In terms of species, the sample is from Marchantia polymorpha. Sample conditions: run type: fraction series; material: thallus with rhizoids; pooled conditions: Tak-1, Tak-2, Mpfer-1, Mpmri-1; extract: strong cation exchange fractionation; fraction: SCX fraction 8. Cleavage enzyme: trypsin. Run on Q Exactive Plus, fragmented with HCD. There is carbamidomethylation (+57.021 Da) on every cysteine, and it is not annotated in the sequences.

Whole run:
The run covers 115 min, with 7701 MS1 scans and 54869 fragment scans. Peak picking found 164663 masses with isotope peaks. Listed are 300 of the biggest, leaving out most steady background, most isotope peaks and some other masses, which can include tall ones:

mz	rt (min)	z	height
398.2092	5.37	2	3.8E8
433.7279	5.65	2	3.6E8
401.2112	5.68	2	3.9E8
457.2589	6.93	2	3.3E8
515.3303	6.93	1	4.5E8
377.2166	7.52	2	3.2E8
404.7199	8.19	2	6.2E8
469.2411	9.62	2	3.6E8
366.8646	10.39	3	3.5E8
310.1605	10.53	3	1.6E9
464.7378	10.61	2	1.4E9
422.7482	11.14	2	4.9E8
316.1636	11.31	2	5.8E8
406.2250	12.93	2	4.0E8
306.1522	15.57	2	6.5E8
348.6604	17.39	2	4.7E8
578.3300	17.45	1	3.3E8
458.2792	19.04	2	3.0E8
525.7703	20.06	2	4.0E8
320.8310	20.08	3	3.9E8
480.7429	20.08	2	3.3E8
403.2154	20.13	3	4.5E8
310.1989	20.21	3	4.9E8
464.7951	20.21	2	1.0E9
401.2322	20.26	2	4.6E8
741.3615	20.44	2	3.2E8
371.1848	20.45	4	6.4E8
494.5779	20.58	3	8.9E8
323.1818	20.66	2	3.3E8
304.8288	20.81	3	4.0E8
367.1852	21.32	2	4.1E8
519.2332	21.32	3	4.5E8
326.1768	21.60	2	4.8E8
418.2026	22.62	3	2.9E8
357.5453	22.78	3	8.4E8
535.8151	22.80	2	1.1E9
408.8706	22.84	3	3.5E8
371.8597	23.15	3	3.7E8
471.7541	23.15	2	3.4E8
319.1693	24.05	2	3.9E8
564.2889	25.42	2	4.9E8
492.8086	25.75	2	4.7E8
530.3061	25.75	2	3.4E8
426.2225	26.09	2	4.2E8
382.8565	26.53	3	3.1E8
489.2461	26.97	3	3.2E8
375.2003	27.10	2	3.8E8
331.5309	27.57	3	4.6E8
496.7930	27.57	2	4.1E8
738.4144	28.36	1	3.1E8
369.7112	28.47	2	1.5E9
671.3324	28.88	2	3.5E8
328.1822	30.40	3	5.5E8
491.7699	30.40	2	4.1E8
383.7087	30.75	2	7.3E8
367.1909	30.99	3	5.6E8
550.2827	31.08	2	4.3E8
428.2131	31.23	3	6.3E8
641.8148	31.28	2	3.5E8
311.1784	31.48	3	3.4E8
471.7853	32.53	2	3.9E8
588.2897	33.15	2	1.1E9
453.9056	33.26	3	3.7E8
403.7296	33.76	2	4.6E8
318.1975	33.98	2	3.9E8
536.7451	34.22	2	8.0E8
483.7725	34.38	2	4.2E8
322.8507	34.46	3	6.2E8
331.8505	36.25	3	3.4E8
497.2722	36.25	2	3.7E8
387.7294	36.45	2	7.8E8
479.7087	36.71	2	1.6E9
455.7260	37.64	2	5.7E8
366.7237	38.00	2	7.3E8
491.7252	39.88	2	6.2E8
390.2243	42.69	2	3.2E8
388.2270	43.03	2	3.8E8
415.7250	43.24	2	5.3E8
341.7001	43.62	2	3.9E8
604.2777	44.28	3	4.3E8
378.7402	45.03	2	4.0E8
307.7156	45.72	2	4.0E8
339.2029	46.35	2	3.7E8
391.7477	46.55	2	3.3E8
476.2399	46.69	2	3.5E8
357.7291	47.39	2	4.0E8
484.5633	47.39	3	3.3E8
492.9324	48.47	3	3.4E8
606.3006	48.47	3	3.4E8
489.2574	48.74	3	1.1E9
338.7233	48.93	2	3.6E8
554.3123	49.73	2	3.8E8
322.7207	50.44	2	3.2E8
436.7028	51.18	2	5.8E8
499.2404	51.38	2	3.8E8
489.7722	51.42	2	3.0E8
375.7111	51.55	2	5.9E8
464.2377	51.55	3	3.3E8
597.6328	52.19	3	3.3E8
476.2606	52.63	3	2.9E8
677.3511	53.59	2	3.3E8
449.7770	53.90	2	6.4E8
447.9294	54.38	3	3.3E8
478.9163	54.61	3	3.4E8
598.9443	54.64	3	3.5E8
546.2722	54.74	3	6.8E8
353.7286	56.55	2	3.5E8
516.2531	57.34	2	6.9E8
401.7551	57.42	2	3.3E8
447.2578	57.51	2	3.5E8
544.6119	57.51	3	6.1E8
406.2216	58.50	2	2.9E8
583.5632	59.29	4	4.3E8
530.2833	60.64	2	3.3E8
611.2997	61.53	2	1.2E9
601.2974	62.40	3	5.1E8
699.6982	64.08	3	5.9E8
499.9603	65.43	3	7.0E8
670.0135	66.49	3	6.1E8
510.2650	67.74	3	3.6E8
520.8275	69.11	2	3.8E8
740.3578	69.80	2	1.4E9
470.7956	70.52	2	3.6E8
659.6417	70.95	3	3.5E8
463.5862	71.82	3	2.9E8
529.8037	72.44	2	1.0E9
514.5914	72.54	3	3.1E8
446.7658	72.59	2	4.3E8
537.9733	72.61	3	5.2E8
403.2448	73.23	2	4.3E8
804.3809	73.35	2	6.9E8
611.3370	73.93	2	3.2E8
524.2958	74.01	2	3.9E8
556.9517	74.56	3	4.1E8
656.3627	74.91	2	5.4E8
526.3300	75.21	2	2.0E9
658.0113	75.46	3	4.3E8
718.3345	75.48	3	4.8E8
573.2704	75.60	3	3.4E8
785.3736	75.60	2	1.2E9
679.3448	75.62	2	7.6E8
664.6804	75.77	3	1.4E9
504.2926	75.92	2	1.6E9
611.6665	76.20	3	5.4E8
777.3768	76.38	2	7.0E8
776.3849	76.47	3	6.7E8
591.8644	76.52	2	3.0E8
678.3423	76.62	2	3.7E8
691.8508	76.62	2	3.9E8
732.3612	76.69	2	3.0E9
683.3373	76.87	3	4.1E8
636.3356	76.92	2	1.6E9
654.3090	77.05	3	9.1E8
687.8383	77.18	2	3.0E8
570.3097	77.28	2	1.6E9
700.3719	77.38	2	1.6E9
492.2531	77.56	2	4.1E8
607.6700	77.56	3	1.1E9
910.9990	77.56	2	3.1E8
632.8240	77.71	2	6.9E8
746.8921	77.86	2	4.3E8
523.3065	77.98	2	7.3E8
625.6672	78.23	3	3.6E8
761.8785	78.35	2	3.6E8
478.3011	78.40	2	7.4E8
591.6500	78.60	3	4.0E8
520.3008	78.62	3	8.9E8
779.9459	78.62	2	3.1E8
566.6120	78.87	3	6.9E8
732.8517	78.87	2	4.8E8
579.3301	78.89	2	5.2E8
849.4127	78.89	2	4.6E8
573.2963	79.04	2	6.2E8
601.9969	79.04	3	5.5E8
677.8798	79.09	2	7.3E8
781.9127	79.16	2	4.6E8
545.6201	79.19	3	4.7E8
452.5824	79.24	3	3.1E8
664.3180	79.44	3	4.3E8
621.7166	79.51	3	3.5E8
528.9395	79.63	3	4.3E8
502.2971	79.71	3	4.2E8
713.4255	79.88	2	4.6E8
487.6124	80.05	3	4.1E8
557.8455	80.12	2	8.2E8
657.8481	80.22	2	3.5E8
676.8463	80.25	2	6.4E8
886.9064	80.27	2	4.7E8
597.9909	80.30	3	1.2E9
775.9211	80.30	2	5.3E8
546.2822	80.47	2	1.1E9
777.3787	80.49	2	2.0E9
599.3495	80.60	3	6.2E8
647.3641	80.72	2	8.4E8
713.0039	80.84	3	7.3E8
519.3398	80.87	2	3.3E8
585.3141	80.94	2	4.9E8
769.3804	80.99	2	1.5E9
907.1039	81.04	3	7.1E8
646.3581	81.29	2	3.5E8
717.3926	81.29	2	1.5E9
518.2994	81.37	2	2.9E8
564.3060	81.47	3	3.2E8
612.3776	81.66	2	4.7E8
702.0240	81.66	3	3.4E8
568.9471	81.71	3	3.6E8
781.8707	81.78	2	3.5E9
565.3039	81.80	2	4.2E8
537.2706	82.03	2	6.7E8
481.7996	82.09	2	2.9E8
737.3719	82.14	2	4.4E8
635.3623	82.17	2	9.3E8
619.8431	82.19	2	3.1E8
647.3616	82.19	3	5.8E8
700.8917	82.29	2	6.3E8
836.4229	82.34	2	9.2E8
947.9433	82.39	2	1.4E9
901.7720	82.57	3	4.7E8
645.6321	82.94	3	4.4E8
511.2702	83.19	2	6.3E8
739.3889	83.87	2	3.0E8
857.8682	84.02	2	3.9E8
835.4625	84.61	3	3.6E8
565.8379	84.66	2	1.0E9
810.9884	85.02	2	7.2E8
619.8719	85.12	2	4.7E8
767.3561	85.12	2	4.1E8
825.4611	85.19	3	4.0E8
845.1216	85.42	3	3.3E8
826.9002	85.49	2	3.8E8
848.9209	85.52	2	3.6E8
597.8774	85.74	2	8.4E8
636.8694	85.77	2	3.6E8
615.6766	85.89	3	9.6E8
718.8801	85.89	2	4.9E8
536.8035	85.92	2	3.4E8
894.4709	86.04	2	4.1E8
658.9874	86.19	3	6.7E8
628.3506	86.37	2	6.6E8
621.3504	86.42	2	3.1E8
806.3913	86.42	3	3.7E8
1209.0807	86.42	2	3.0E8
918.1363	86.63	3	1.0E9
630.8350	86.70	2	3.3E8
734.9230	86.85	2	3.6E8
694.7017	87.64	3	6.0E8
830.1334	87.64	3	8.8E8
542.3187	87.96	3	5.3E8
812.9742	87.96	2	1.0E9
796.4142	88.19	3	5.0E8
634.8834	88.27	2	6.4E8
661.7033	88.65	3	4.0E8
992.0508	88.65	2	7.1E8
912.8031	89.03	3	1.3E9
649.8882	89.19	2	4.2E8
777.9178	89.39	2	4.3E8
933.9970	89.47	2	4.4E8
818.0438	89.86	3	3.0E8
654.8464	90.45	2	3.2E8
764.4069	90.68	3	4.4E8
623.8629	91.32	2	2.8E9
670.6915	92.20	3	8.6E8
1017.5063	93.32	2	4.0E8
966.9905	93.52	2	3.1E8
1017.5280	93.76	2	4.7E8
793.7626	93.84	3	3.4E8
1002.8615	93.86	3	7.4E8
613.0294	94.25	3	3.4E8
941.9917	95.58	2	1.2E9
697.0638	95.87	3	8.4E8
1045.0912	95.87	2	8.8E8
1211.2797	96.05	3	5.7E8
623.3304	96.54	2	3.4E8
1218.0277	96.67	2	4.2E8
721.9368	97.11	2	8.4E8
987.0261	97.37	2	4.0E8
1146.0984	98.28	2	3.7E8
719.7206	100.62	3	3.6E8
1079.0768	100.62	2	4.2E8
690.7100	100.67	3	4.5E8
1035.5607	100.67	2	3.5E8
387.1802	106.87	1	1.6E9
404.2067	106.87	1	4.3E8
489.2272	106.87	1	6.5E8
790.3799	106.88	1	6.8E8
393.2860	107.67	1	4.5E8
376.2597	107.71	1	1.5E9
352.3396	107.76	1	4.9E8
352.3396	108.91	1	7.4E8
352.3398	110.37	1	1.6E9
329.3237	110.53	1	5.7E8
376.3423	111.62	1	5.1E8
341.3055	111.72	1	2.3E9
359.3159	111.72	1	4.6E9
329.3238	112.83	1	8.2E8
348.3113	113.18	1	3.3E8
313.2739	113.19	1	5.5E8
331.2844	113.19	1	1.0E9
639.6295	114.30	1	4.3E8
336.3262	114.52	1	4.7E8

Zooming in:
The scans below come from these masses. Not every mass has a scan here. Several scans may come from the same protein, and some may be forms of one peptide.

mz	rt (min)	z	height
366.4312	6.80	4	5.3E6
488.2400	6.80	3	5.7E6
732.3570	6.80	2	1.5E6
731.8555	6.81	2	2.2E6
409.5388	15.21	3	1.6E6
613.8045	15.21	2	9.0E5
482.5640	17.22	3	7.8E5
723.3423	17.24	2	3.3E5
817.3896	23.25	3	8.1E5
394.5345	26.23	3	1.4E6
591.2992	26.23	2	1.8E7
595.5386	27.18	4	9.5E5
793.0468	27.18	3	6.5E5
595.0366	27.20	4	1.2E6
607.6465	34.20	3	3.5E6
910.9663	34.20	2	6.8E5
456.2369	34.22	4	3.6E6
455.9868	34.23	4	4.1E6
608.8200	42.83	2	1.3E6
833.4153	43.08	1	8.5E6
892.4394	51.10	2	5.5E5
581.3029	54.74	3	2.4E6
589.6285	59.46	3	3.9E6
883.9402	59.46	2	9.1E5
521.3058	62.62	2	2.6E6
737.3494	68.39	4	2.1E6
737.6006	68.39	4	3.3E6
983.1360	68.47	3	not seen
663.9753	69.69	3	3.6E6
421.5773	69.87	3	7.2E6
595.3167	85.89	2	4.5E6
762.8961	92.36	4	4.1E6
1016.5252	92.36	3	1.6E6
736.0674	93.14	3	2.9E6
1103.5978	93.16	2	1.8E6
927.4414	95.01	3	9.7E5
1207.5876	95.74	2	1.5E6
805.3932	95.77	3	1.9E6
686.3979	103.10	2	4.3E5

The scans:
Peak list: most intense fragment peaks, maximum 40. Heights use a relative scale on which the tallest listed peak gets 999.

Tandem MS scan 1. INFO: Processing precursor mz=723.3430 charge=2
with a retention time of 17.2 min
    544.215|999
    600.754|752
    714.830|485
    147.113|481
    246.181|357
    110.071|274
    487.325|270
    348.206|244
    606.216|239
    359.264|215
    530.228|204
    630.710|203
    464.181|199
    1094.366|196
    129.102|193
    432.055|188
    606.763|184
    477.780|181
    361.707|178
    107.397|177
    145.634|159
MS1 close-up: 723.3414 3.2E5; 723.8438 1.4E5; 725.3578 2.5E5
Annotated peaks: y1 +K (147.11); y2 +V (246.18); y3 +L (359.26); y4 +Q (487.33); b5 (606.22); b9 2+ (544.22); b10 2+ +L (600.75); y1-H2O (129.10); p-NH3 2+ (714.83); imm(H) (110.07)
Call: [Gln->pyro-Glu]-QEHNNSEHQLVK (prob. 90%)

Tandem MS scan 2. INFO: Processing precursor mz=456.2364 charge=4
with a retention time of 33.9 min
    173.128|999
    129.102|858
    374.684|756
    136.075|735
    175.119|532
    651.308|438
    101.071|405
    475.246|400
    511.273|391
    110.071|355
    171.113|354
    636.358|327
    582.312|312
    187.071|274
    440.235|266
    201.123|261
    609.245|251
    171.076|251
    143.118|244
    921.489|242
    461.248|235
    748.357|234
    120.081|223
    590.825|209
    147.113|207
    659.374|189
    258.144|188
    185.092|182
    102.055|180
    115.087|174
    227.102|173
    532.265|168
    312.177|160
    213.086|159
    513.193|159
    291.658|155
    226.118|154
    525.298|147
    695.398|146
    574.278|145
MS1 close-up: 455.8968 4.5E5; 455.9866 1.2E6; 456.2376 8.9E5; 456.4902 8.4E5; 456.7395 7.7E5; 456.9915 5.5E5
Annotated peaks: y1 +R (175.12); y2 +H (312.18); y3 +Q (440.24); y4 +A (511.27); y5 +A (582.31); y5 2+ (291.66); y6 +L (695.40); y8 +PE (921.49); y8 2+ (461.25); y9 2+ +K (525.30); b5-H2O (513.19); a1 (101.07); imm(E) (102.06); imm(H) (110.07)
Call: QSGEELQKPELAAQHR at M+1 (prob. 99%)

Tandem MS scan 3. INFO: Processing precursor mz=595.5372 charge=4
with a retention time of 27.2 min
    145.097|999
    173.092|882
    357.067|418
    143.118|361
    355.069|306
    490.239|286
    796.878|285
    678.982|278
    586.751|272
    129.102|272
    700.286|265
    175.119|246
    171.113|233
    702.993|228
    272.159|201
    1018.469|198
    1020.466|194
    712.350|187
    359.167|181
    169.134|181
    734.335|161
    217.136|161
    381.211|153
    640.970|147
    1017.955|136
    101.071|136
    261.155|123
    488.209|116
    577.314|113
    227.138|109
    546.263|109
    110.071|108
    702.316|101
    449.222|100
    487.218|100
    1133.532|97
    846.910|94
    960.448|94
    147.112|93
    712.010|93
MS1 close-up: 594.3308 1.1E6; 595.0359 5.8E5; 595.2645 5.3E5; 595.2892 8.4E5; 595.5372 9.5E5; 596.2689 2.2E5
Annotated peaks: y1 +K (147.11); y2 +N (261.16); y5 +NNG (546.26); y7 +ST (734.34); y11 (1020.47); y12 +I (1133.53); y16 2+ (796.88); y20 2+ (960.45); y21 2+ +N[Deamidated] (1017.96); y21 3+ (678.98); b2 +TA (173.09); b3 +V (272.16); y1-H2O (129.10); y7-NH3 2+ (359.17); a2 (145.10); internal AV-CO (143.12); internal AV (171.11); imm(Q) (101.07); imm(H) (110.07)
Call: TAVAN[Deamidated]GGNVGQHHIGGTASTNNGNK at M+2 (prob. 85%)

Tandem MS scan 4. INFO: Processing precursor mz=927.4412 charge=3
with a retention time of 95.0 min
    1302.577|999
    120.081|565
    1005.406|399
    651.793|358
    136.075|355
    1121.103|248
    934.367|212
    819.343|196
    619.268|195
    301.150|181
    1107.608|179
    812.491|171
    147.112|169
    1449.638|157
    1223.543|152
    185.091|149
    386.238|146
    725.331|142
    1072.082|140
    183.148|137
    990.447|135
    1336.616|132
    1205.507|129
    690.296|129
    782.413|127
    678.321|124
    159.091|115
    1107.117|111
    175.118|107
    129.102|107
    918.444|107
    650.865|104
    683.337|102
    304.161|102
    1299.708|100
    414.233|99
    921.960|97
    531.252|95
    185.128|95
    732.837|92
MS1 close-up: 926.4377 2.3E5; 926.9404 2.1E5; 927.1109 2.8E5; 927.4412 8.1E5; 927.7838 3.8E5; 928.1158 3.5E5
Annotated peaks: no assignments
Call: unidentified

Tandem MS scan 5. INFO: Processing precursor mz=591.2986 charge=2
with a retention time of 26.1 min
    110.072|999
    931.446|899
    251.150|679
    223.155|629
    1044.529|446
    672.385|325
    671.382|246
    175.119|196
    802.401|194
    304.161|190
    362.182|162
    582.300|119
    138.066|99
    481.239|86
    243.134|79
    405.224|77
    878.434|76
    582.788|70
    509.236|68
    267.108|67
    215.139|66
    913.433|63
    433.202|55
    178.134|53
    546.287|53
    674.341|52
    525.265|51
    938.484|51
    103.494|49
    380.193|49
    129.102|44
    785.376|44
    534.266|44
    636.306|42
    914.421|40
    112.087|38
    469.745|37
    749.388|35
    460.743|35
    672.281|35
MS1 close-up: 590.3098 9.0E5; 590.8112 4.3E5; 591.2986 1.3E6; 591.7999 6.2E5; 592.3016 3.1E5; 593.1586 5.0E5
Annotated peaks: y1 +R (175.12); y2 +E (304.16); y3 +E (433.20); y4 +L (546.29); y5 +Q (674.34); y6 +Q (802.40); y7 +E (931.45); y8 +L (1044.53); b2 +HL (251.15); b3 +E (380.19); b5 +QQ (636.31); b6 +L (749.39); b7 +E (878.43); y6-NH3 (785.38); y7-H2O (913.43); y7-NH3 (914.42); b3-H2O (362.18); a2 (223.16); p-NH3 2+ (582.79); internal LE-CO (215.14); internal LE (243.13); imm(H) (110.07); imm(R-NH3) (112.09)
Call: HLEQQLEER (prob. 99%)

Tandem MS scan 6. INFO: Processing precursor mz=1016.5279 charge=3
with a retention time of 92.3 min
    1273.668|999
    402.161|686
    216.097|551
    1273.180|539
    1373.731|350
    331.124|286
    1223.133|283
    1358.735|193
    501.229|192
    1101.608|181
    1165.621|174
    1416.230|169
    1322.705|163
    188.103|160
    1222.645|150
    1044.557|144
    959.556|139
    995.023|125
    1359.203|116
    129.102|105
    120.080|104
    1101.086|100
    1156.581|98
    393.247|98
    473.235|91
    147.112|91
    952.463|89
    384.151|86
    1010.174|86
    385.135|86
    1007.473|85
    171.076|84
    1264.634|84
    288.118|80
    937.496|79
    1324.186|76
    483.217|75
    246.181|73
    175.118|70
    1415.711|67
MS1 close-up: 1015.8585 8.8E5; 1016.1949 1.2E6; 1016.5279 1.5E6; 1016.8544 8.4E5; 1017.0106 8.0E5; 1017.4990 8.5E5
Annotated peaks: y1 +K (147.11); y2 +V (246.18); y3 +F (393.25); y9 (959.56); y13 (1373.73); y17 2+ (937.50); y18 2+ +D (995.02); y19 2+ +V (1044.56); y20 2+ +L (1101.09); y22 2+ +DQ (1222.65); y23 2+ +T (1273.18); y24 2+ +V (1322.71); y26 2+ +DA (1415.71); b2 +NT (216.10); b3 +D (331.12); b4 +A (402.16); b5 +V (501.23); y1-H2O (129.10); y23-NH3 2+ (1264.63); b4-H2O (384.15); b4-NH3 (385.14); b5-H2O (483.22); a2 (188.10); a5 (473.24); p-NH3 3+ (1010.17); internal TDA (288.12); imm(F) (120.08)
Call: NTDAVTDQLVDILHHPSTEPGALEVFVK at M+2 (prob. 95%)

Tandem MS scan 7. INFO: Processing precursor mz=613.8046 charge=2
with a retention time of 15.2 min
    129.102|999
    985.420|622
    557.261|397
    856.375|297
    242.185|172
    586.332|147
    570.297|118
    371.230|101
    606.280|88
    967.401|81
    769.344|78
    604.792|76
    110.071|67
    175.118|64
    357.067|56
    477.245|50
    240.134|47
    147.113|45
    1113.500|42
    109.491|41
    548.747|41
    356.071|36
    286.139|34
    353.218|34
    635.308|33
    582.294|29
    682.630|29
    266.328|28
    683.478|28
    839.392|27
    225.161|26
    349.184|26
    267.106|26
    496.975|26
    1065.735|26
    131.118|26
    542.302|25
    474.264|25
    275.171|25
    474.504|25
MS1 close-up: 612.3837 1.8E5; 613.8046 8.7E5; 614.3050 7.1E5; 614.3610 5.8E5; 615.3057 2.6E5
Annotated peaks: y1 +R (175.12); y3 +SS (349.18); y4 +Q (477.25); y5 +E (606.28); y6 +Y (769.34); y7 +S (856.38); y8 +E (985.42); y9 +K (1113.50); y9 2+ (557.26); b2 +LK (242.19); b3 +E (371.23); y8-H2O (967.40); y9-NH3 2+ (548.75); b2-NH3 (225.16); b3-H2O (353.22); p-H2O 2+ (604.79)
Call: LKESYEQSSR (prob. 99%)

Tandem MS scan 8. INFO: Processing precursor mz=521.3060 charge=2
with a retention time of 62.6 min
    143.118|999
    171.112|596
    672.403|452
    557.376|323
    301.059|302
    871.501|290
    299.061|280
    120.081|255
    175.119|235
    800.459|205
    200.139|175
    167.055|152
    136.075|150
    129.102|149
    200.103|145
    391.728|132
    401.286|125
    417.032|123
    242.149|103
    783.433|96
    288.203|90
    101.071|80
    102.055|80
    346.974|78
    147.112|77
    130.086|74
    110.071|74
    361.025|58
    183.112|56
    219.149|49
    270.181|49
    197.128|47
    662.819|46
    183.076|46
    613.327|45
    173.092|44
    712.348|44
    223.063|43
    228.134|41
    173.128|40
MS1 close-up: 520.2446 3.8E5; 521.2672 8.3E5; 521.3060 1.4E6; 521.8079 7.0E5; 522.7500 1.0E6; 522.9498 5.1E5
Annotated peaks: y1 +R (175.12); y2 +L (288.20); y3 +L (401.29); y5 +GV (557.38); y6 +D (672.40); y7 +Q (800.46); y8 +A (871.50); b2 +GL (171.11); b3 +A (242.15); y7-NH3 (783.43); y7-H2O 2+ (391.73); a2 (143.12); internal AQ (200.10); internal GVL (270.18); imm(Q) (101.07)
Call: GLAQDGVLLR (prob. 99%)

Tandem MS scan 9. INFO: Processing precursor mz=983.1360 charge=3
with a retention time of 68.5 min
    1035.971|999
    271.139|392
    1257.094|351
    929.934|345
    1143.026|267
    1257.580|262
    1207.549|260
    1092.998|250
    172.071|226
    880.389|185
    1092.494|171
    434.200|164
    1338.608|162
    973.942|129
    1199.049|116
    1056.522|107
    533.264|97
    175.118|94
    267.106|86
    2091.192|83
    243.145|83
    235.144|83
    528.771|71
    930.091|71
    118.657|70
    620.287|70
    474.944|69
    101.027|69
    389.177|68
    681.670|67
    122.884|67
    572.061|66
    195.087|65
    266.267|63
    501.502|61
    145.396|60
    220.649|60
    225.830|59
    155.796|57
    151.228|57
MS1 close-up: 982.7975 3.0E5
Annotated peaks: y1 +R (175.12); y9 (1056.52); y9 2+ (528.77); y15 2+ (880.39); y16 2+ +V (929.93); y18 2+ +PD (1035.97); y19 2+ +L (1092.49); y20 2+ +T (1143.03); y21 2+ +E (1207.55); y22 2+ +V (1257.09); y23 2+ +Y (1338.61); b2 +GN (172.07); b3 +V (271.14); b4 +Y (434.20); b5 +V (533.26); y21-NH3 2+ (1199.05); a3 (243.15); internal GH (195.09); y19 2+ isotope (1093.00)
Call: GNVYVETLPDVGHCPHDDRPELAAER at M+1 (prob. 90%)

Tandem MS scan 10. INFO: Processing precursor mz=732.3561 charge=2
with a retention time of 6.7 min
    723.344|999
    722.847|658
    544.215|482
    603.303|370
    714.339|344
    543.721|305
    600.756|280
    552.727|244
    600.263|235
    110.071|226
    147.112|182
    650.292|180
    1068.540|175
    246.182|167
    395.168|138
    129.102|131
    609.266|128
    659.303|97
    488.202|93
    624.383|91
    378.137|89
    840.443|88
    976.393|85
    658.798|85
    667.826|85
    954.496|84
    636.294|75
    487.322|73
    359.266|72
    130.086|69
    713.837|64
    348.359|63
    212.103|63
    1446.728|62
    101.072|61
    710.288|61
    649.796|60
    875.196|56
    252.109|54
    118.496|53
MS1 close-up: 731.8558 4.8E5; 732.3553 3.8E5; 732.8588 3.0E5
Annotated peaks: y1 +K (147.11); y2 +V (246.18); y3 +L (359.27); y4 +Q (487.32); y5 +H (624.38); y7 +SE (840.44); y8 +N (954.50); y9 +N (1068.54); y10 2+ +H (603.30); y11 2+ +E (667.83); b3 +QEH (395.17); b6 +NNS (710.29); b8 +EH (976.39); b9 2+ +Q (552.73); b10 2+ +L (609.27); b11 2+ +V (658.80); y1-H2O (129.10); y1-NH3 (130.09); y11-NH3 2+ (659.30); b3-NH3 (378.14); b9-H2O 2+ (543.72); b9-NH3 2+ (544.22); b10-H2O 2+ (600.26); b10-NH3 2+ (600.76); b11-H2O 2+ (649.80); b11-NH3 2+ (650.29); a1 (101.07); p-H2O 2+ (722.85); p-NH3 2+ (723.34); internal HN (252.11); imm(H) (110.07)
Call: QEHNNSEHQLVK at M+1 (prob. 99%)

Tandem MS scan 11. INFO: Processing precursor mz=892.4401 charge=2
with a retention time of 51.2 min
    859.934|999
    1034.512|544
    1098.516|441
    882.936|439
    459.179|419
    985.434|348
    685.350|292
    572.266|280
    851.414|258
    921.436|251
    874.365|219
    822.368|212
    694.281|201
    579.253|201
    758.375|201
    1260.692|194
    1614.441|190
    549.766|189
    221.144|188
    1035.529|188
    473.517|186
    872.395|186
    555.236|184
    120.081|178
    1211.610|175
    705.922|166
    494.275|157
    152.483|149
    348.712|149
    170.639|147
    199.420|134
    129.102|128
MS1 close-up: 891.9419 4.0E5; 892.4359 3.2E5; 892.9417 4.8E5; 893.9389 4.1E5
Annotated peaks: y4 (579.25); y5 +D (694.28); y6 +K (822.37); y7 +Y (985.43); y8 +L (1098.52); y8 2+ (549.77); y9 +I (1211.61); b4 (459.18); b5 +L (572.27); b6 +I (685.35); y6-CH4SO (758.38); y7-CH4SO (921.44); y10-CH4SO (1260.69); b5-NH3 (555.24); p-CH4SO 2+ (859.93); p-H2O 2+ (882.94)
Call: NSQELILYKDEQM[Oxidation]R at M+1 (prob. 99%)

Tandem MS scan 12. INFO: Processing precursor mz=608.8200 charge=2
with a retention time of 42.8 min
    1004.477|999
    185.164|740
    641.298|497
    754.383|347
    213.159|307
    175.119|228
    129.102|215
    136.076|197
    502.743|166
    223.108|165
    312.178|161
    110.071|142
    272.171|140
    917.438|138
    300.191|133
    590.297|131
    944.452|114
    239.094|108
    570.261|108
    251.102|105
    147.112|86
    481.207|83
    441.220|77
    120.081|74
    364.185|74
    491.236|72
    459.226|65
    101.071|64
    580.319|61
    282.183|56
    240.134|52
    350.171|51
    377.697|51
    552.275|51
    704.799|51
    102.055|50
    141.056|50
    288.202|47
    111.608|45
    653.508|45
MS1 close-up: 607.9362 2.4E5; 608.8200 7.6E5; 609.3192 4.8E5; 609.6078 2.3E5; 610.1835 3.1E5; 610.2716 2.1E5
Annotated peaks: y1 +R (175.12); y2 +H (312.18); y3 +E (441.22); y4 +E (570.26); y5 +A (641.30); y6 +L (754.38); y6 2+ (377.70); y7 +Y (917.44); y7 2+ (459.23); y8 +S (1004.48); y8 2+ (502.74); y9 2+ +V (552.28); b2 +LV (213.16); b3 +S (300.19); b3-H2O (282.18); a2 (185.16); internal SY-CO (223.11); internal SY (251.10); internal VSY (350.17); internal SYL (364.19); imm(E) (102.06); imm(H) (110.07); imm(Y) (136.08)
Call: LVSYLAEEHR (prob. 99%)

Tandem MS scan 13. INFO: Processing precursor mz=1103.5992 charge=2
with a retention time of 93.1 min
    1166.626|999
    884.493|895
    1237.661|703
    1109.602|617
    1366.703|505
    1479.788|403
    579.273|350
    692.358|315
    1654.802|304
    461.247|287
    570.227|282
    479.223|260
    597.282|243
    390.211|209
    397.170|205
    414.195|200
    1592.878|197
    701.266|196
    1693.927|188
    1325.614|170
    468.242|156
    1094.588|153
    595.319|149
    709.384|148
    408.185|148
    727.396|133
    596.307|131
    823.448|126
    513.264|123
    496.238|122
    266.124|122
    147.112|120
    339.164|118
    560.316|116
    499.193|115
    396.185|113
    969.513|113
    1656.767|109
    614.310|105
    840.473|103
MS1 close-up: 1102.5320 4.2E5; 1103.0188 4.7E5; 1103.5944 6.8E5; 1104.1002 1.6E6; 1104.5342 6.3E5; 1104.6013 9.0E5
Annotated peaks: y1 +K (147.11); y3 +GW (390.21); y4 +A (461.25); y5 +V (560.32); y9 (884.49); y11 +PQ (1109.60); y12 +G (1166.63); y13 +A (1237.66); y14 +E (1366.70); y15 +L (1479.79); y16 +L (1592.88); y17 +T (1693.93); b4 (414.20); b5 +V (513.26); b6 +T (614.31); b7 +L (727.40); b8 +L (840.47); b9 +E (969.51); b4-H2O (396.19); b4-NH3 (397.17); b5-NH3 (496.24); b6-NH3 (597.28); b7-H2O (709.38); b8-NH3 (823.45); p-H2O 2+ (1094.59)
Call: QGLDVTLLEAGPQPGGLVAGWK (prob. 99%)

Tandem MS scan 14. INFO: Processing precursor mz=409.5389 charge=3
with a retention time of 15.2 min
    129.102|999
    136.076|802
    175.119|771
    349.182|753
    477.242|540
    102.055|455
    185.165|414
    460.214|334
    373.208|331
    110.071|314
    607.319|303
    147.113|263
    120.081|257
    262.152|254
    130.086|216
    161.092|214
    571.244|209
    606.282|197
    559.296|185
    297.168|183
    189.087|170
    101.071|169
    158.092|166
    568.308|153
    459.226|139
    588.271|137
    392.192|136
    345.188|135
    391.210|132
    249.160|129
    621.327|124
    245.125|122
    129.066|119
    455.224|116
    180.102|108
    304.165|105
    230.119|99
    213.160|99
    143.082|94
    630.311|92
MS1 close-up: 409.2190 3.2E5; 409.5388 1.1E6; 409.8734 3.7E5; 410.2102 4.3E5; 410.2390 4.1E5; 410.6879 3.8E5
The same neutral mass as scan 7, at another charge and at about the same time. Recurring here: scan 7's y1, y3, y4 and y5.
Annotated peaks: y1 +R (175.12); y2 +S (262.15); y3 +S (349.18); y4 +Q (477.24); y5 +E (606.28); b5 (621.33); y1-NH3 (158.09); y2-NH3 (245.13); y4-H2O (459.23); y4-NH3 (460.21); y4-H2O 2+ (230.12); y5-H2O (588.27); imm(Q) (101.07); imm(E) (102.06); imm(Y) (136.08)
Call: LKESYEQSSR (prob. 98%)

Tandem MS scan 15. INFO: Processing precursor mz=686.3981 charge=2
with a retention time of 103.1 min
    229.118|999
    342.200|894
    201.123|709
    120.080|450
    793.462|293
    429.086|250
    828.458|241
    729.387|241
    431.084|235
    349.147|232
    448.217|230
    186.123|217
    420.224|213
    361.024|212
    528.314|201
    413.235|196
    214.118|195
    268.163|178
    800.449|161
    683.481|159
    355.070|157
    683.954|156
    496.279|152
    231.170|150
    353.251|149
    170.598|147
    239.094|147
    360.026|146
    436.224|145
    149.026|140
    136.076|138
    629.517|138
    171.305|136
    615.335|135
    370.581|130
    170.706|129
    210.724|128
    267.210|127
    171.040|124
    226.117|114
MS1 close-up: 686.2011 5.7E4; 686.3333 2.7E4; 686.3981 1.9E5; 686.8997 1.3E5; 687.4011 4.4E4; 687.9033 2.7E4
Annotated peaks: y2 +VL (231.17); b2 +DL (229.12); b3 +L (342.20); b4 +A (413.24); a2 (201.12); internal PLG (268.16); internal FSNV (448.22); internal PLGIF (528.31); imm(F) (120.08)
Call: DLLAPLGIFSNVL (prob. 45%)

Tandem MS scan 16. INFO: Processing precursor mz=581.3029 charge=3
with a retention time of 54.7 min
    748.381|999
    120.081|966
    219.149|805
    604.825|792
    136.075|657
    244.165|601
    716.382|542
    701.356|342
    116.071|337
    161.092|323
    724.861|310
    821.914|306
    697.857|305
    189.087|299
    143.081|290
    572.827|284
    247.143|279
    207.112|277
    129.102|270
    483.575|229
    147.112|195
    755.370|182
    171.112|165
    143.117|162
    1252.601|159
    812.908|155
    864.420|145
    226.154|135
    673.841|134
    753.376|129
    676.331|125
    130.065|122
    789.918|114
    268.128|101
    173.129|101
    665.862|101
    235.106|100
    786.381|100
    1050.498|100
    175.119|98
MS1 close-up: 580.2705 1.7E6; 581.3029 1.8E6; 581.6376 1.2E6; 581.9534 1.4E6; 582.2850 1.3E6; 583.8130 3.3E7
Annotated peaks: y1 +K (147.11); y2 +P (244.17); y11 2+ (604.83); y13 2+ +GE (697.86); y14 2+ +T (748.38); y15 2+ +F (821.91); b2 +VF (247.14); y1-H2O (129.10); y2-H2O (226.15); y11-CH4SO 2+ (572.83); y13-CH4SO 2+ (665.86); y14-CH4SO 2+ (716.38); y15-CH4SO 2+ (789.92); y15-H2O 2+ (812.91); a2 (219.15); imm(F) (120.08)
Call: VFTGEPGPRPEALM[Oxidation]PK (prob. 90%)

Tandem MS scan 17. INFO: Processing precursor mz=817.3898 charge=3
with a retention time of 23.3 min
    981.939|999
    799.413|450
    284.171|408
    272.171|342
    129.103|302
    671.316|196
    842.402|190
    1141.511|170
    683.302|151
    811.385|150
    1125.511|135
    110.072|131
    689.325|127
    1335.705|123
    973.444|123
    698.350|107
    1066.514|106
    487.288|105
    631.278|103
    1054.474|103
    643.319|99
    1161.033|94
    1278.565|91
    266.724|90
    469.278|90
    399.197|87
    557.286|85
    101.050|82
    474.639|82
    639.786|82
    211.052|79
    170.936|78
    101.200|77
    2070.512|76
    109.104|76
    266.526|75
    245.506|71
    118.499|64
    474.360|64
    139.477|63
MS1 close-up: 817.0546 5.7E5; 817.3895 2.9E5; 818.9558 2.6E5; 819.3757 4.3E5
Annotated peaks: y10 (1054.47); y11 +S (1141.51); y12 +H (1278.57); y12 2+ (639.79); y13 2+ +S (683.30); y19 2+ (981.94); y22 2+ +TSV (1125.51); y23 2+ +A (1161.03); b5 (487.29); b14 2+ (698.35); y12-NH3 2+ (631.28); b5-H2O (469.28); p-NH3 3+ (811.39); imm(H) (110.07)
Call: KATSVPSQDAVSHSSSTSQSTNSR at M+1 (prob. 90%)

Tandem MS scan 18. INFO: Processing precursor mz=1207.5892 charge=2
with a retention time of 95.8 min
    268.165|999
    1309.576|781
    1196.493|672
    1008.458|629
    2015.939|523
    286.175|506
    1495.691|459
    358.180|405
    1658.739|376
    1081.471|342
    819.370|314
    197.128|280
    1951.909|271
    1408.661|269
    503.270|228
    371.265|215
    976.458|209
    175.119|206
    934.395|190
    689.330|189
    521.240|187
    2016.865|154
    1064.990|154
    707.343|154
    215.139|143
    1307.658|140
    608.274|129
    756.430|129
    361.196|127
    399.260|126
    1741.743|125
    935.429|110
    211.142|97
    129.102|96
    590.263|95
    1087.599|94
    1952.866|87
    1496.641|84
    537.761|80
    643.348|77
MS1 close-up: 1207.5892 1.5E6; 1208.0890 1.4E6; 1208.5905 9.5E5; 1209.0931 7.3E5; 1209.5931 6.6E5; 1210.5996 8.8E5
Annotated peaks: y1 +R (175.12); y2 +W (361.20); y4 +AA (503.27); y7 +NSD (819.37); y8 +D (934.40); y9 +F (1081.47); y10 +D (1196.49); y11 +I (1309.58); y12 +V (1408.66); y13 +S (1495.69); y14 +Y (1658.74); y17 +PLM[Oxidation] (2015.94); y17 2+ (1008.46); y18 2+ +L (1064.99); b2 +LT (215.14); b3 +A (286.18); b4 +L (399.26); b7 +PLM[Oxidation] (756.43); y17-CH4SO (1951.91); y17-CH4SO 2+ (976.46); b2-H2O (197.13); b3-H2O (268.17); b10-H2O (1087.60); a4 (371.27); internal LP (211.14); internal PLM[Oxidation] (358.18); internal PLM[Oxidation]Y (521.24); internal PLM[Oxidation]YS (608.27); internal PLM[Oxidation]YSV (707.34)
Call: LTALPLM[Oxidation]YSVIDFDNSDAAWR (prob. 99%)

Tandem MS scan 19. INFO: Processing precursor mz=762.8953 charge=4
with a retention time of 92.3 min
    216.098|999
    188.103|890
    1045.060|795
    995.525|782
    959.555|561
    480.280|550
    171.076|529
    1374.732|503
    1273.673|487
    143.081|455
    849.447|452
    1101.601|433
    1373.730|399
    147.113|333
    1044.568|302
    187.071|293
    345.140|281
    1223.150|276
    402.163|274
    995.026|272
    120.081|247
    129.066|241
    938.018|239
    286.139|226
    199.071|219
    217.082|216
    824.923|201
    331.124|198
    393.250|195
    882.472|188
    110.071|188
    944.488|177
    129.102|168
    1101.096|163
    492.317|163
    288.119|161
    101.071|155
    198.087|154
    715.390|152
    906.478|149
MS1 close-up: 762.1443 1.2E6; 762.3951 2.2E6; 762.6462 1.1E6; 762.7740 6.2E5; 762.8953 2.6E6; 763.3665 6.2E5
Annotated peaks: y1 +K (147.11); y3 +FV (393.25); y4 +V (492.32); y9 (959.56); y9 2+ (480.28); y13 (1373.73); y18 2+ (995.03); y19 2+ +V (1044.57); y20 2+ +L (1101.10); b2 +NT (216.10); b3 +D (331.12); b4 +A (402.16); y1-H2O (129.10); b2-H2O (198.09); b2-NH3 (199.07); a2 (188.10); internal GA (129.07); internal DA (187.07); internal TD (217.08); internal DAV (286.14); internal TDA (288.12); internal TDQ (345.14); imm(Q) (101.07); imm(H) (110.07); imm(F) (120.08); y18 2+ isotope (995.53); y20 2+ isotope (1101.60); y13 isotope (1374.73)
Call: NTDAVTDQLVDILHHPSTEPGALEVFVK at M+3 (prob. 85%)

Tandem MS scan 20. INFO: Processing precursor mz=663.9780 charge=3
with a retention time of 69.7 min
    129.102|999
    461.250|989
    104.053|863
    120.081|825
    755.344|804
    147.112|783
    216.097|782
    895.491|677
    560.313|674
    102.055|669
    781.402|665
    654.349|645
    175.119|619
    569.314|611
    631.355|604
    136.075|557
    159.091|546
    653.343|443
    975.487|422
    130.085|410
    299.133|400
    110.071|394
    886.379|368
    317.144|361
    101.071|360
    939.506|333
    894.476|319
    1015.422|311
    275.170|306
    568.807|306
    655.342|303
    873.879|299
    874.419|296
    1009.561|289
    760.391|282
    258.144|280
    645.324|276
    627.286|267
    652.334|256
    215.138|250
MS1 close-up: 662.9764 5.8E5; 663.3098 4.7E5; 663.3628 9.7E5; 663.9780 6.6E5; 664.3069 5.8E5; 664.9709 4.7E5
Annotated peaks: y1 +K (147.11); y2 +Q (275.17); y3 +W (461.25); y4 +V (560.31); y5 +A (631.36); y6 +E (760.39); y8 +TN (975.49); b5 (627.29); b6 +Q (755.34); b7 +M (886.38); b8 +E (1015.42); y1-H2O (129.10); y1-NH3 (130.09); y2-NH3 (258.14); a1 (102.06); internal TN (216.10); imm(Q) (101.07); imm(M) (104.05); imm(H) (110.07); imm(F) (120.08); imm(W) (159.09)
Call: EFHVNQMETNEAVWQK (prob. 99%)

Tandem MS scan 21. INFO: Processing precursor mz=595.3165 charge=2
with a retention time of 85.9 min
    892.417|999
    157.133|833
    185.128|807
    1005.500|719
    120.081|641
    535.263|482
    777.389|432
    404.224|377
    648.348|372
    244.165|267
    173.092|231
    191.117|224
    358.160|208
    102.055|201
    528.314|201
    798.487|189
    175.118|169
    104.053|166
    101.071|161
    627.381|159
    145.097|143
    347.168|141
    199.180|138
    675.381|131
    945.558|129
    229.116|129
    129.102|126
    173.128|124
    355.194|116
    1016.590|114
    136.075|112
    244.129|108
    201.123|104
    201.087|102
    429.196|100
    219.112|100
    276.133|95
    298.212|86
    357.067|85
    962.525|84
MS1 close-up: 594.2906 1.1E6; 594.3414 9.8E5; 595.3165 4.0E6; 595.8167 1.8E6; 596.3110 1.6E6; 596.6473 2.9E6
Annotated peaks: y1 +R (175.12); y4 +GTA (404.22); y5 +M (535.26); y6 +L (648.35); y7 +E (777.39); y8 +D (892.42); y9 +L (1005.50); b2 +AL (185.13); b3 +L (298.21); a2 (157.13); internal TA-CO (145.10); internal TA (173.09); internal LD-CO (201.12); internal LD (229.12); internal LDE (358.16); imm(E) (102.06); imm(M) (104.05)
Call: ALLDELMGTAR (prob. 99%)

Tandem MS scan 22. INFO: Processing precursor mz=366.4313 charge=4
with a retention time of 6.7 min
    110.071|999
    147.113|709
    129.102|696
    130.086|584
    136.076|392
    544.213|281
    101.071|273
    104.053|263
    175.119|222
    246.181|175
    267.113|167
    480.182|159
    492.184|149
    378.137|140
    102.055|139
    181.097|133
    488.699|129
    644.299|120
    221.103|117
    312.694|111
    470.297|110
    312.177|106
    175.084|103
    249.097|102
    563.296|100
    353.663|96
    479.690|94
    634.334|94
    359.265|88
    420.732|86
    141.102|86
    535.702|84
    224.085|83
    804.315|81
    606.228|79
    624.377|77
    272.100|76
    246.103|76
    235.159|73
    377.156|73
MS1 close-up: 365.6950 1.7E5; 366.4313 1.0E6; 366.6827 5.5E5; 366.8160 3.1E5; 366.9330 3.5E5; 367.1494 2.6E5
Against scan 1, the neutral mass is about 17.02 Da heavier. The peaks in common include scan 1's y1, y2 and y3.
Annotated peaks: y1 +K (147.11); y2 +V (246.18); y3 +L (359.27); y5 +HQ (624.38); y5 2+ (312.69); y7 2+ +SE (420.73); b8 2+ (488.70); y1-H2O (129.10); y1-NH3 (130.09); y4-NH3 (470.30); b3-H2O (377.16); b3-NH3 (378.14); b4-NH3 (492.18); b4-H2O 2+ (246.10); b5-NH3 (606.23); b8-H2O 2+ (479.69); b8-NH3 2+ (480.18); b9-NH3 2+ (544.21); a1 (101.07); imm(E) (102.06); imm(H) (110.07)
Call: QEHNNSEHQLVK (prob. 99%)

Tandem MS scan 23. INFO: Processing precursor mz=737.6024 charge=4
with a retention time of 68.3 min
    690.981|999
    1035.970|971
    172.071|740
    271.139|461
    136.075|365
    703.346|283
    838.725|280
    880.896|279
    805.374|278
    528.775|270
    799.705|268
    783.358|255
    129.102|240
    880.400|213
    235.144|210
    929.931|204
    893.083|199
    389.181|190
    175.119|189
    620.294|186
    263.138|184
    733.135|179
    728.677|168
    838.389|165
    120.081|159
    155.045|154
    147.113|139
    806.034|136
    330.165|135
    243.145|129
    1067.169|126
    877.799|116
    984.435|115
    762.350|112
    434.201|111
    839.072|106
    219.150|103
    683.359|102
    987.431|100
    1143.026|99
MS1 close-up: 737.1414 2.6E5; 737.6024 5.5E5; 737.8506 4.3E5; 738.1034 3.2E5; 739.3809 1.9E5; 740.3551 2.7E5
Annotated peaks: y1 +R (175.12); y9 2+ (528.78); y12 2+ +PHD (703.35); y13 2+ +C (783.36); y15 2+ +GH (880.40); y16 2+ +V (929.93); y16 3+ (620.29); y17 2+ +D (987.43); y18 2+ +P (1035.97); y18 3+ (690.98); y19 3+ +L (728.68); y20 2+ +T (1143.03); y20 3+ (762.35); y21 3+ +E (805.37); y22 3+ +V (838.39); b2 +GN (172.07); b3 +V (271.14); b4 +Y (434.20); b2-NH3 (155.05); a3 (243.15); internal VY-CO (235.14); internal VY (263.14); internal VET (330.17); imm(Y) (136.08); y22 3+ isotope (838.73); y15 2+ isotope (880.90)
Call: GNVYVETLPDVGHCPHDDRPELAAER at M+1 (prob. 99%)

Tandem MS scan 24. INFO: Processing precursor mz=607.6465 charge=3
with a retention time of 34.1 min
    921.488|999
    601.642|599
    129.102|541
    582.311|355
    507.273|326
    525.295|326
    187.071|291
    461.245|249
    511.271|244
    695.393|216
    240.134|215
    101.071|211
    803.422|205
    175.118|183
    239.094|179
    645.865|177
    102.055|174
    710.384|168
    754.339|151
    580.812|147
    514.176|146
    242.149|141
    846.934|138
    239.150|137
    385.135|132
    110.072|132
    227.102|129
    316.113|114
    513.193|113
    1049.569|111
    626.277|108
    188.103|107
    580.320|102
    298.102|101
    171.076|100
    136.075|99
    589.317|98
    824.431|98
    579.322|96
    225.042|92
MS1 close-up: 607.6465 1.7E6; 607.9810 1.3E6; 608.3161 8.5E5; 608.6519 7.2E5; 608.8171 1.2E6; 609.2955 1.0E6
Annotated peaks: y1 +R (175.12); y4 +AQH (511.27); y5 +A (582.31); y6 +L (695.39); y7 +E (824.43); y8 +P (921.49); y8 2+ (461.25); y9 +K (1049.57); y9 2+ (525.30); y10 2+ +Q (589.32); y11 2+ +L (645.87); y12 2+ +E (710.38); y14 2+ +GE (803.42); y15 2+ +S (846.93); y10-H2O 2+ (580.32); y10-NH3 2+ (580.81); b4-NH3 (385.14); b5-H2O (513.19); b5-NH3 (514.18); b6-H2O (626.28); b7-H2O (754.34); a1 (101.07); a2 (188.10); p-H2O 3+ (601.64); internal GE (187.07); internal PE (227.10); internal LQ (242.15); internal GEE-H2O (298.10); internal GEE (316.11); imm(E) (102.06); imm(H) (110.07)
Call: QSGEELQKPELAAQHR (prob. 99%)

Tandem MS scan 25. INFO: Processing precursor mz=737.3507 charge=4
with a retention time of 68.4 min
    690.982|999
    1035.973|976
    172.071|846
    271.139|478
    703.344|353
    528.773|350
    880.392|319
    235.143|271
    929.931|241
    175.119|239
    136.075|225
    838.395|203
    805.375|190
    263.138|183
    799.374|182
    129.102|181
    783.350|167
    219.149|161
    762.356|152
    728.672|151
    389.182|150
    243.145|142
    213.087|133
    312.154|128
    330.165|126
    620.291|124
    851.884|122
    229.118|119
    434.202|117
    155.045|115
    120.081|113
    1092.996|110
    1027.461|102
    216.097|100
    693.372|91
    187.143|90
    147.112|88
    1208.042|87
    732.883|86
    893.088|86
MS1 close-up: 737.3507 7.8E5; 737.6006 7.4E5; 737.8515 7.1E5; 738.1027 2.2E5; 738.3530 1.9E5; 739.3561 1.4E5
Annotated peaks: y1 +R (175.12); y9 2+ (528.77); y12 2+ +PHD (703.34); y13 2+ +C (783.35); y14 2+ +H (851.88); y15 2+ +G (880.39); y16 2+ +V (929.93); y16 3+ (620.29); y18 2+ +PD (1035.97); y18 3+ (690.98); y19 3+ +L (728.67); y20 3+ +T (762.36); y21 3+ +E (805.38); y22 3+ +V (838.40); b2 +GN (172.07); b3 +V (271.14); b4 +Y (434.20); y18-NH3 2+ (1027.46); b2-NH3 (155.05); a3 (243.15); internal PD (213.09); internal VE (229.12); internal VY-CO (235.14); internal VY (263.14); internal PDV (312.15); internal VET (330.17); imm(Y) (136.08)
Call: GNVYVETLPDVGHCPHDDRPELAAER (prob. 99%)

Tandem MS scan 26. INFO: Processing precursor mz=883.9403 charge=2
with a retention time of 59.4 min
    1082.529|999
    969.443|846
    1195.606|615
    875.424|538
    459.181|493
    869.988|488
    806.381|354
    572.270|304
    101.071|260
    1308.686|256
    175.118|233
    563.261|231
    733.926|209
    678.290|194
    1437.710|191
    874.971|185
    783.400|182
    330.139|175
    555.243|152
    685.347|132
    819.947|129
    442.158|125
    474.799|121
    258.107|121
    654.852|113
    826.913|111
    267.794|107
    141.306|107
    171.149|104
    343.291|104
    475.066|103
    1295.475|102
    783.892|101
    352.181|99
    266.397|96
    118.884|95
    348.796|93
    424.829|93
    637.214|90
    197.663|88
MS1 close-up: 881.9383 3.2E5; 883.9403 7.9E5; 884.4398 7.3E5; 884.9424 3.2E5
Annotated peaks: y1 +R (175.12); y4 +EQM (563.26); y5 +D (678.29); y6 +K (806.38); y7 +Y (969.44); y8 +L (1082.53); y9 +I (1195.61); y10 +L (1308.69); y10 2+ (654.85); y12 2+ +QE (783.40); y13 2+ +S (826.91); b3 +NSQ (330.14); b4 +E (459.18); b5 +L (572.27); b6 +I (685.35); b4-NH3 (442.16); b5-NH3 (555.24); p-NH3 2+ (875.42); internal QE (258.11); imm(Q) (101.07)
Call: NSQELILYKDEQMR (prob. 99%)

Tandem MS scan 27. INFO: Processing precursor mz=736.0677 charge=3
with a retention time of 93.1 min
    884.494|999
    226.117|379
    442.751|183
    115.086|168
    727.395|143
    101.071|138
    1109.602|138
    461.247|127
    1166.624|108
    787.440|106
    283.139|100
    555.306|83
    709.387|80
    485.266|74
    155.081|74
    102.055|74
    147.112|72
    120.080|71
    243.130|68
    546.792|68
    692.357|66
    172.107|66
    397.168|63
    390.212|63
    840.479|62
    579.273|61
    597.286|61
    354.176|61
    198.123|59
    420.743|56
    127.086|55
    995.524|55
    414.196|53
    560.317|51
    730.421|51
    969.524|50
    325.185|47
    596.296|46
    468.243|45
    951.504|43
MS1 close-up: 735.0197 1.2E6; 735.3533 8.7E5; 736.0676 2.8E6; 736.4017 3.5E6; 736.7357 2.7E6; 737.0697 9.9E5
Same neutral mass as scan 13, at another charge and at about the same time. The peaks in common include scan 13's b9, y1, y3, y4, y5, y9, y11 and y12.
Annotated peaks: y1 +K (147.11); y3 +GW (390.21); y4 +A (461.25); y5 +V (560.32); y7 +GL (730.42); y8 +G (787.44); y9 +P (884.49); y9 2+ (442.75); y11 +PQ (1109.60); y11 2+ (555.31); y12 +G (1166.62); b4 (414.20); b7 +VTL (727.40); b8 +L (840.48); b9 +E (969.52); y10-NH3 (995.52); y11-NH3 2+ (546.79); b4-NH3 (397.17); b6-H2O (596.30); b6-NH3 (597.29); b7-H2O (709.39); b9-H2O (951.50); a1 (101.07); internal GP-CO (127.09); internal GP (155.08); internal PQ-CO (198.12); internal PQ (226.12); internal GPQ (283.14); internal PGGL (325.19); internal AGPQ (354.18); imm(E) (102.06)
Call: QGLDVTLLEAGPQPGGLVAGWK (prob. 99%)

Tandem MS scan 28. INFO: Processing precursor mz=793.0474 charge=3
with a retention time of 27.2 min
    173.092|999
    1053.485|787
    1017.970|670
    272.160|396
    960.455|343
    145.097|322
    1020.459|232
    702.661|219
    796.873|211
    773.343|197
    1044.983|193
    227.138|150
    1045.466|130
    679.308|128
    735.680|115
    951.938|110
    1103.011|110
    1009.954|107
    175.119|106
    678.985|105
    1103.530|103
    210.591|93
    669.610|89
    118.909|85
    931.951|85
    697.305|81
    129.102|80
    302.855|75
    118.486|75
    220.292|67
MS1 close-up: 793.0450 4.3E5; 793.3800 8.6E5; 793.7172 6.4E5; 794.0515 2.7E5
Annotated peaks: y11 (1020.46); y16 2+ (796.87); y19 2+ +GNV (931.95); y20 2+ +G (960.46); y21 2+ +N[Deamidated] (1017.97); y22 2+ +A (1053.49); y22 3+ (702.66); y23 2+ +V (1103.01); y23 3+ (735.68); b2 +TA (173.09); b3 +V (272.16); y1-H2O (129.10); y20-NH3 2+ (951.94); y22-NH3 2+ (1044.98); a2 (145.10)
Call: TAVAN[Deamidated]GGNVGQHHIGGTASTNNGNK (prob. 90%)

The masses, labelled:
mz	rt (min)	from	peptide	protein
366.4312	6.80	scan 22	QEHNNSEHQLVK	DUF7725 domain-containing protein (A0A176VQF2)
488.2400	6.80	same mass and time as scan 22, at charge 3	QEHNNSEHQLVK	DUF7725 domain-containing protein (A0A176VQF2)
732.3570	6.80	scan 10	QEHNNSEHQLVK at M+1	DUF7725 domain-containing protein (A0A176VQF2)
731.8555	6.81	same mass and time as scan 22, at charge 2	QEHNNSEHQLVK	DUF7725 domain-containing protein (A0A176VQF2)
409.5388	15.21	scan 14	LKESYEQSSR	Luc7-like protein 3 (A0A176W202)
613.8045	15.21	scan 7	LKESYEQSSR	Luc7-like protein 3 (A0A176W202)
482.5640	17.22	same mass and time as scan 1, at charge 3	[Gln->pyro-Glu]-QEHNNSEHQLVK	DUF7725 domain-containing protein (A0A176VQF2)
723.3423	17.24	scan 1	[Gln->pyro-Glu]-QEHNNSEHQLVK	DUF7725 domain-containing protein (A0A176VQF2)
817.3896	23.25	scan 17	KATSVPSQDAVSHSSSTSQSTNSR at M+1	DUF7725 domain-containing protein (A0A176VQF2)
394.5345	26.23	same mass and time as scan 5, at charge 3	HLEQQLEER	DUF7725 domain-containing protein (A0A176VQF2)
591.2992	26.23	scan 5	HLEQQLEER	DUF7725 domain-containing protein (A0A176VQF2)
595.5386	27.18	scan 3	TAVAN[Deamidated]GGNVGQHHIGGTASTNNGNK at M+2	DUF7725 domain-containing protein (A0A176VQF2)
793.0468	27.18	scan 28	TAVAN[Deamidated]GGNVGQHHIGGTASTNNGNK	DUF7725 domain-containing protein (A0A176VQF2)
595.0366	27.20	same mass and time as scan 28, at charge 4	TAVAN[Deamidated]GGNVGQHHIGGTASTNNGNK	DUF7725 domain-containing protein (A0A176VQF2)
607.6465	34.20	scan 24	QSGEELQKPELAAQHR	DUF7725 domain-containing protein (A0A176VQF2)
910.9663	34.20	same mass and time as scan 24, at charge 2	QSGEELQKPELAAQHR	DUF7725 domain-containing protein (A0A176VQF2)
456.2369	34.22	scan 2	QSGEELQKPELAAQHR at M+1	DUF7725 domain-containing protein (A0A176VQF2)
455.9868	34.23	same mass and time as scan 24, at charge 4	QSGEELQKPELAAQHR	DUF7725 domain-containing protein (A0A176VQF2)
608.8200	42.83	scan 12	LVSYLAEEHR	AB hydrolase-1 domain-containing protein (A0A176WU22)
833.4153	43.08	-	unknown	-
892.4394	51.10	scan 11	NSQELILYKDEQM[Oxidation]R at M+1	DUF7725 domain-containing protein (A0A176VQF2)
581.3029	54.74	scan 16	VFTGEPGPRPEALM[Oxidation]PK	AB hydrolase-1 domain-containing protein (A0A176WU22)
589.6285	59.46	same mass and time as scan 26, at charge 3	NSQELILYKDEQMR	DUF7725 domain-containing protein (A0A176VQF2)
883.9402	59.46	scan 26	NSQELILYKDEQMR	DUF7725 domain-containing protein (A0A176VQF2)
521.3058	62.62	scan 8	GLAQDGVLLR	AB hydrolase-1 domain-containing protein (A0A176WU22)
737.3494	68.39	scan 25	GNVYVETLPDVGHCPHDDRPELAAER	AB hydrolase-1 domain-containing protein (A0A176WU22)
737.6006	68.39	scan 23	GNVYVETLPDVGHCPHDDRPELAAER at M+1	AB hydrolase-1 domain-containing protein (A0A176WU22)
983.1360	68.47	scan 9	GNVYVETLPDVGHCPHDDRPELAAER at M+1	AB hydrolase-1 domain-containing protein (A0A176WU22)
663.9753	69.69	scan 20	EFHVNQMETNEAVWQK	DUF7725 domain-containing protein (A0A176VQF2)
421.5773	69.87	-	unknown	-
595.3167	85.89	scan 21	ALLDELMGTAR	Luc7-like protein 3 (A0A176W202)
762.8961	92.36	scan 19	NTDAVTDQLVDILHHPSTEPGALEVFVK at M+3	AB hydrolase-1 domain-containing protein (A0A176WU22)
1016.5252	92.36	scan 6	NTDAVTDQLVDILHHPSTEPGALEVFVK at M+2	AB hydrolase-1 domain-containing protein (A0A176WU22)
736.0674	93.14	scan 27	QGLDVTLLEAGPQPGGLVAGWK	5'-3' exonuclease domain-containing protein (A0A176WC09)
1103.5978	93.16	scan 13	QGLDVTLLEAGPQPGGLVAGWK	5'-3' exonuclease domain-containing protein (A0A176WC09)
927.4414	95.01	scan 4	unknown	-
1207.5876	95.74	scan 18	LTALPLM[Oxidation]YSVIDFDNSDAAWR	5'-3' exonuclease domain-containing protein (A0A176WC09)
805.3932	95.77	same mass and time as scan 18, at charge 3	LTALPLM[Oxidation]YSVIDFDNSDAAWR	5'-3' exonuclease domain-containing protein (A0A176WC09)
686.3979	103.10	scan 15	DLLAPLGIFSNVL (only a guess)	5'-3' exonuclease domain-containing protein (A0A176WC09), if the peptide is right

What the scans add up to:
- Scans 1, 2, 3, 5, 10, 11, 17, 20, 22, 24, 26 and 28: 7 peptides of DUF7725 domain-containing protein (AXG93_3986s1230, A0A176VQF2). These scans cover residues 220-228, 231-246, 312-325, 705-720, 814-825, 975-998 and 1008-1032 of its 1084 residues.
- Scans 6, 8, 9, 12, 16, 19, 23 and 25: 5 peptides of AB hydrolase-1 domain-containing protein (AXG93_4225s1090, A0A176WU22). These scans cover residues 257-266, 347-356, 399-442 and 476-501 of its 514 residues.
- Scans 7, 14 and 21: 2 peptides of Luc7-like protein 3 (AXG93_4542s1540, A0A176W202). These scans cover residues 7-17 and 69-78 of its 392 residues.
- Scans 13, 18 and 27: 2 peptides of 5'-3' exonuclease domain-containing protein (AXG93_773s1620, A0A176WC09). These scans cover residues 552-573 and 696-716 of its 1081 residues. Scan 15 may belong here too.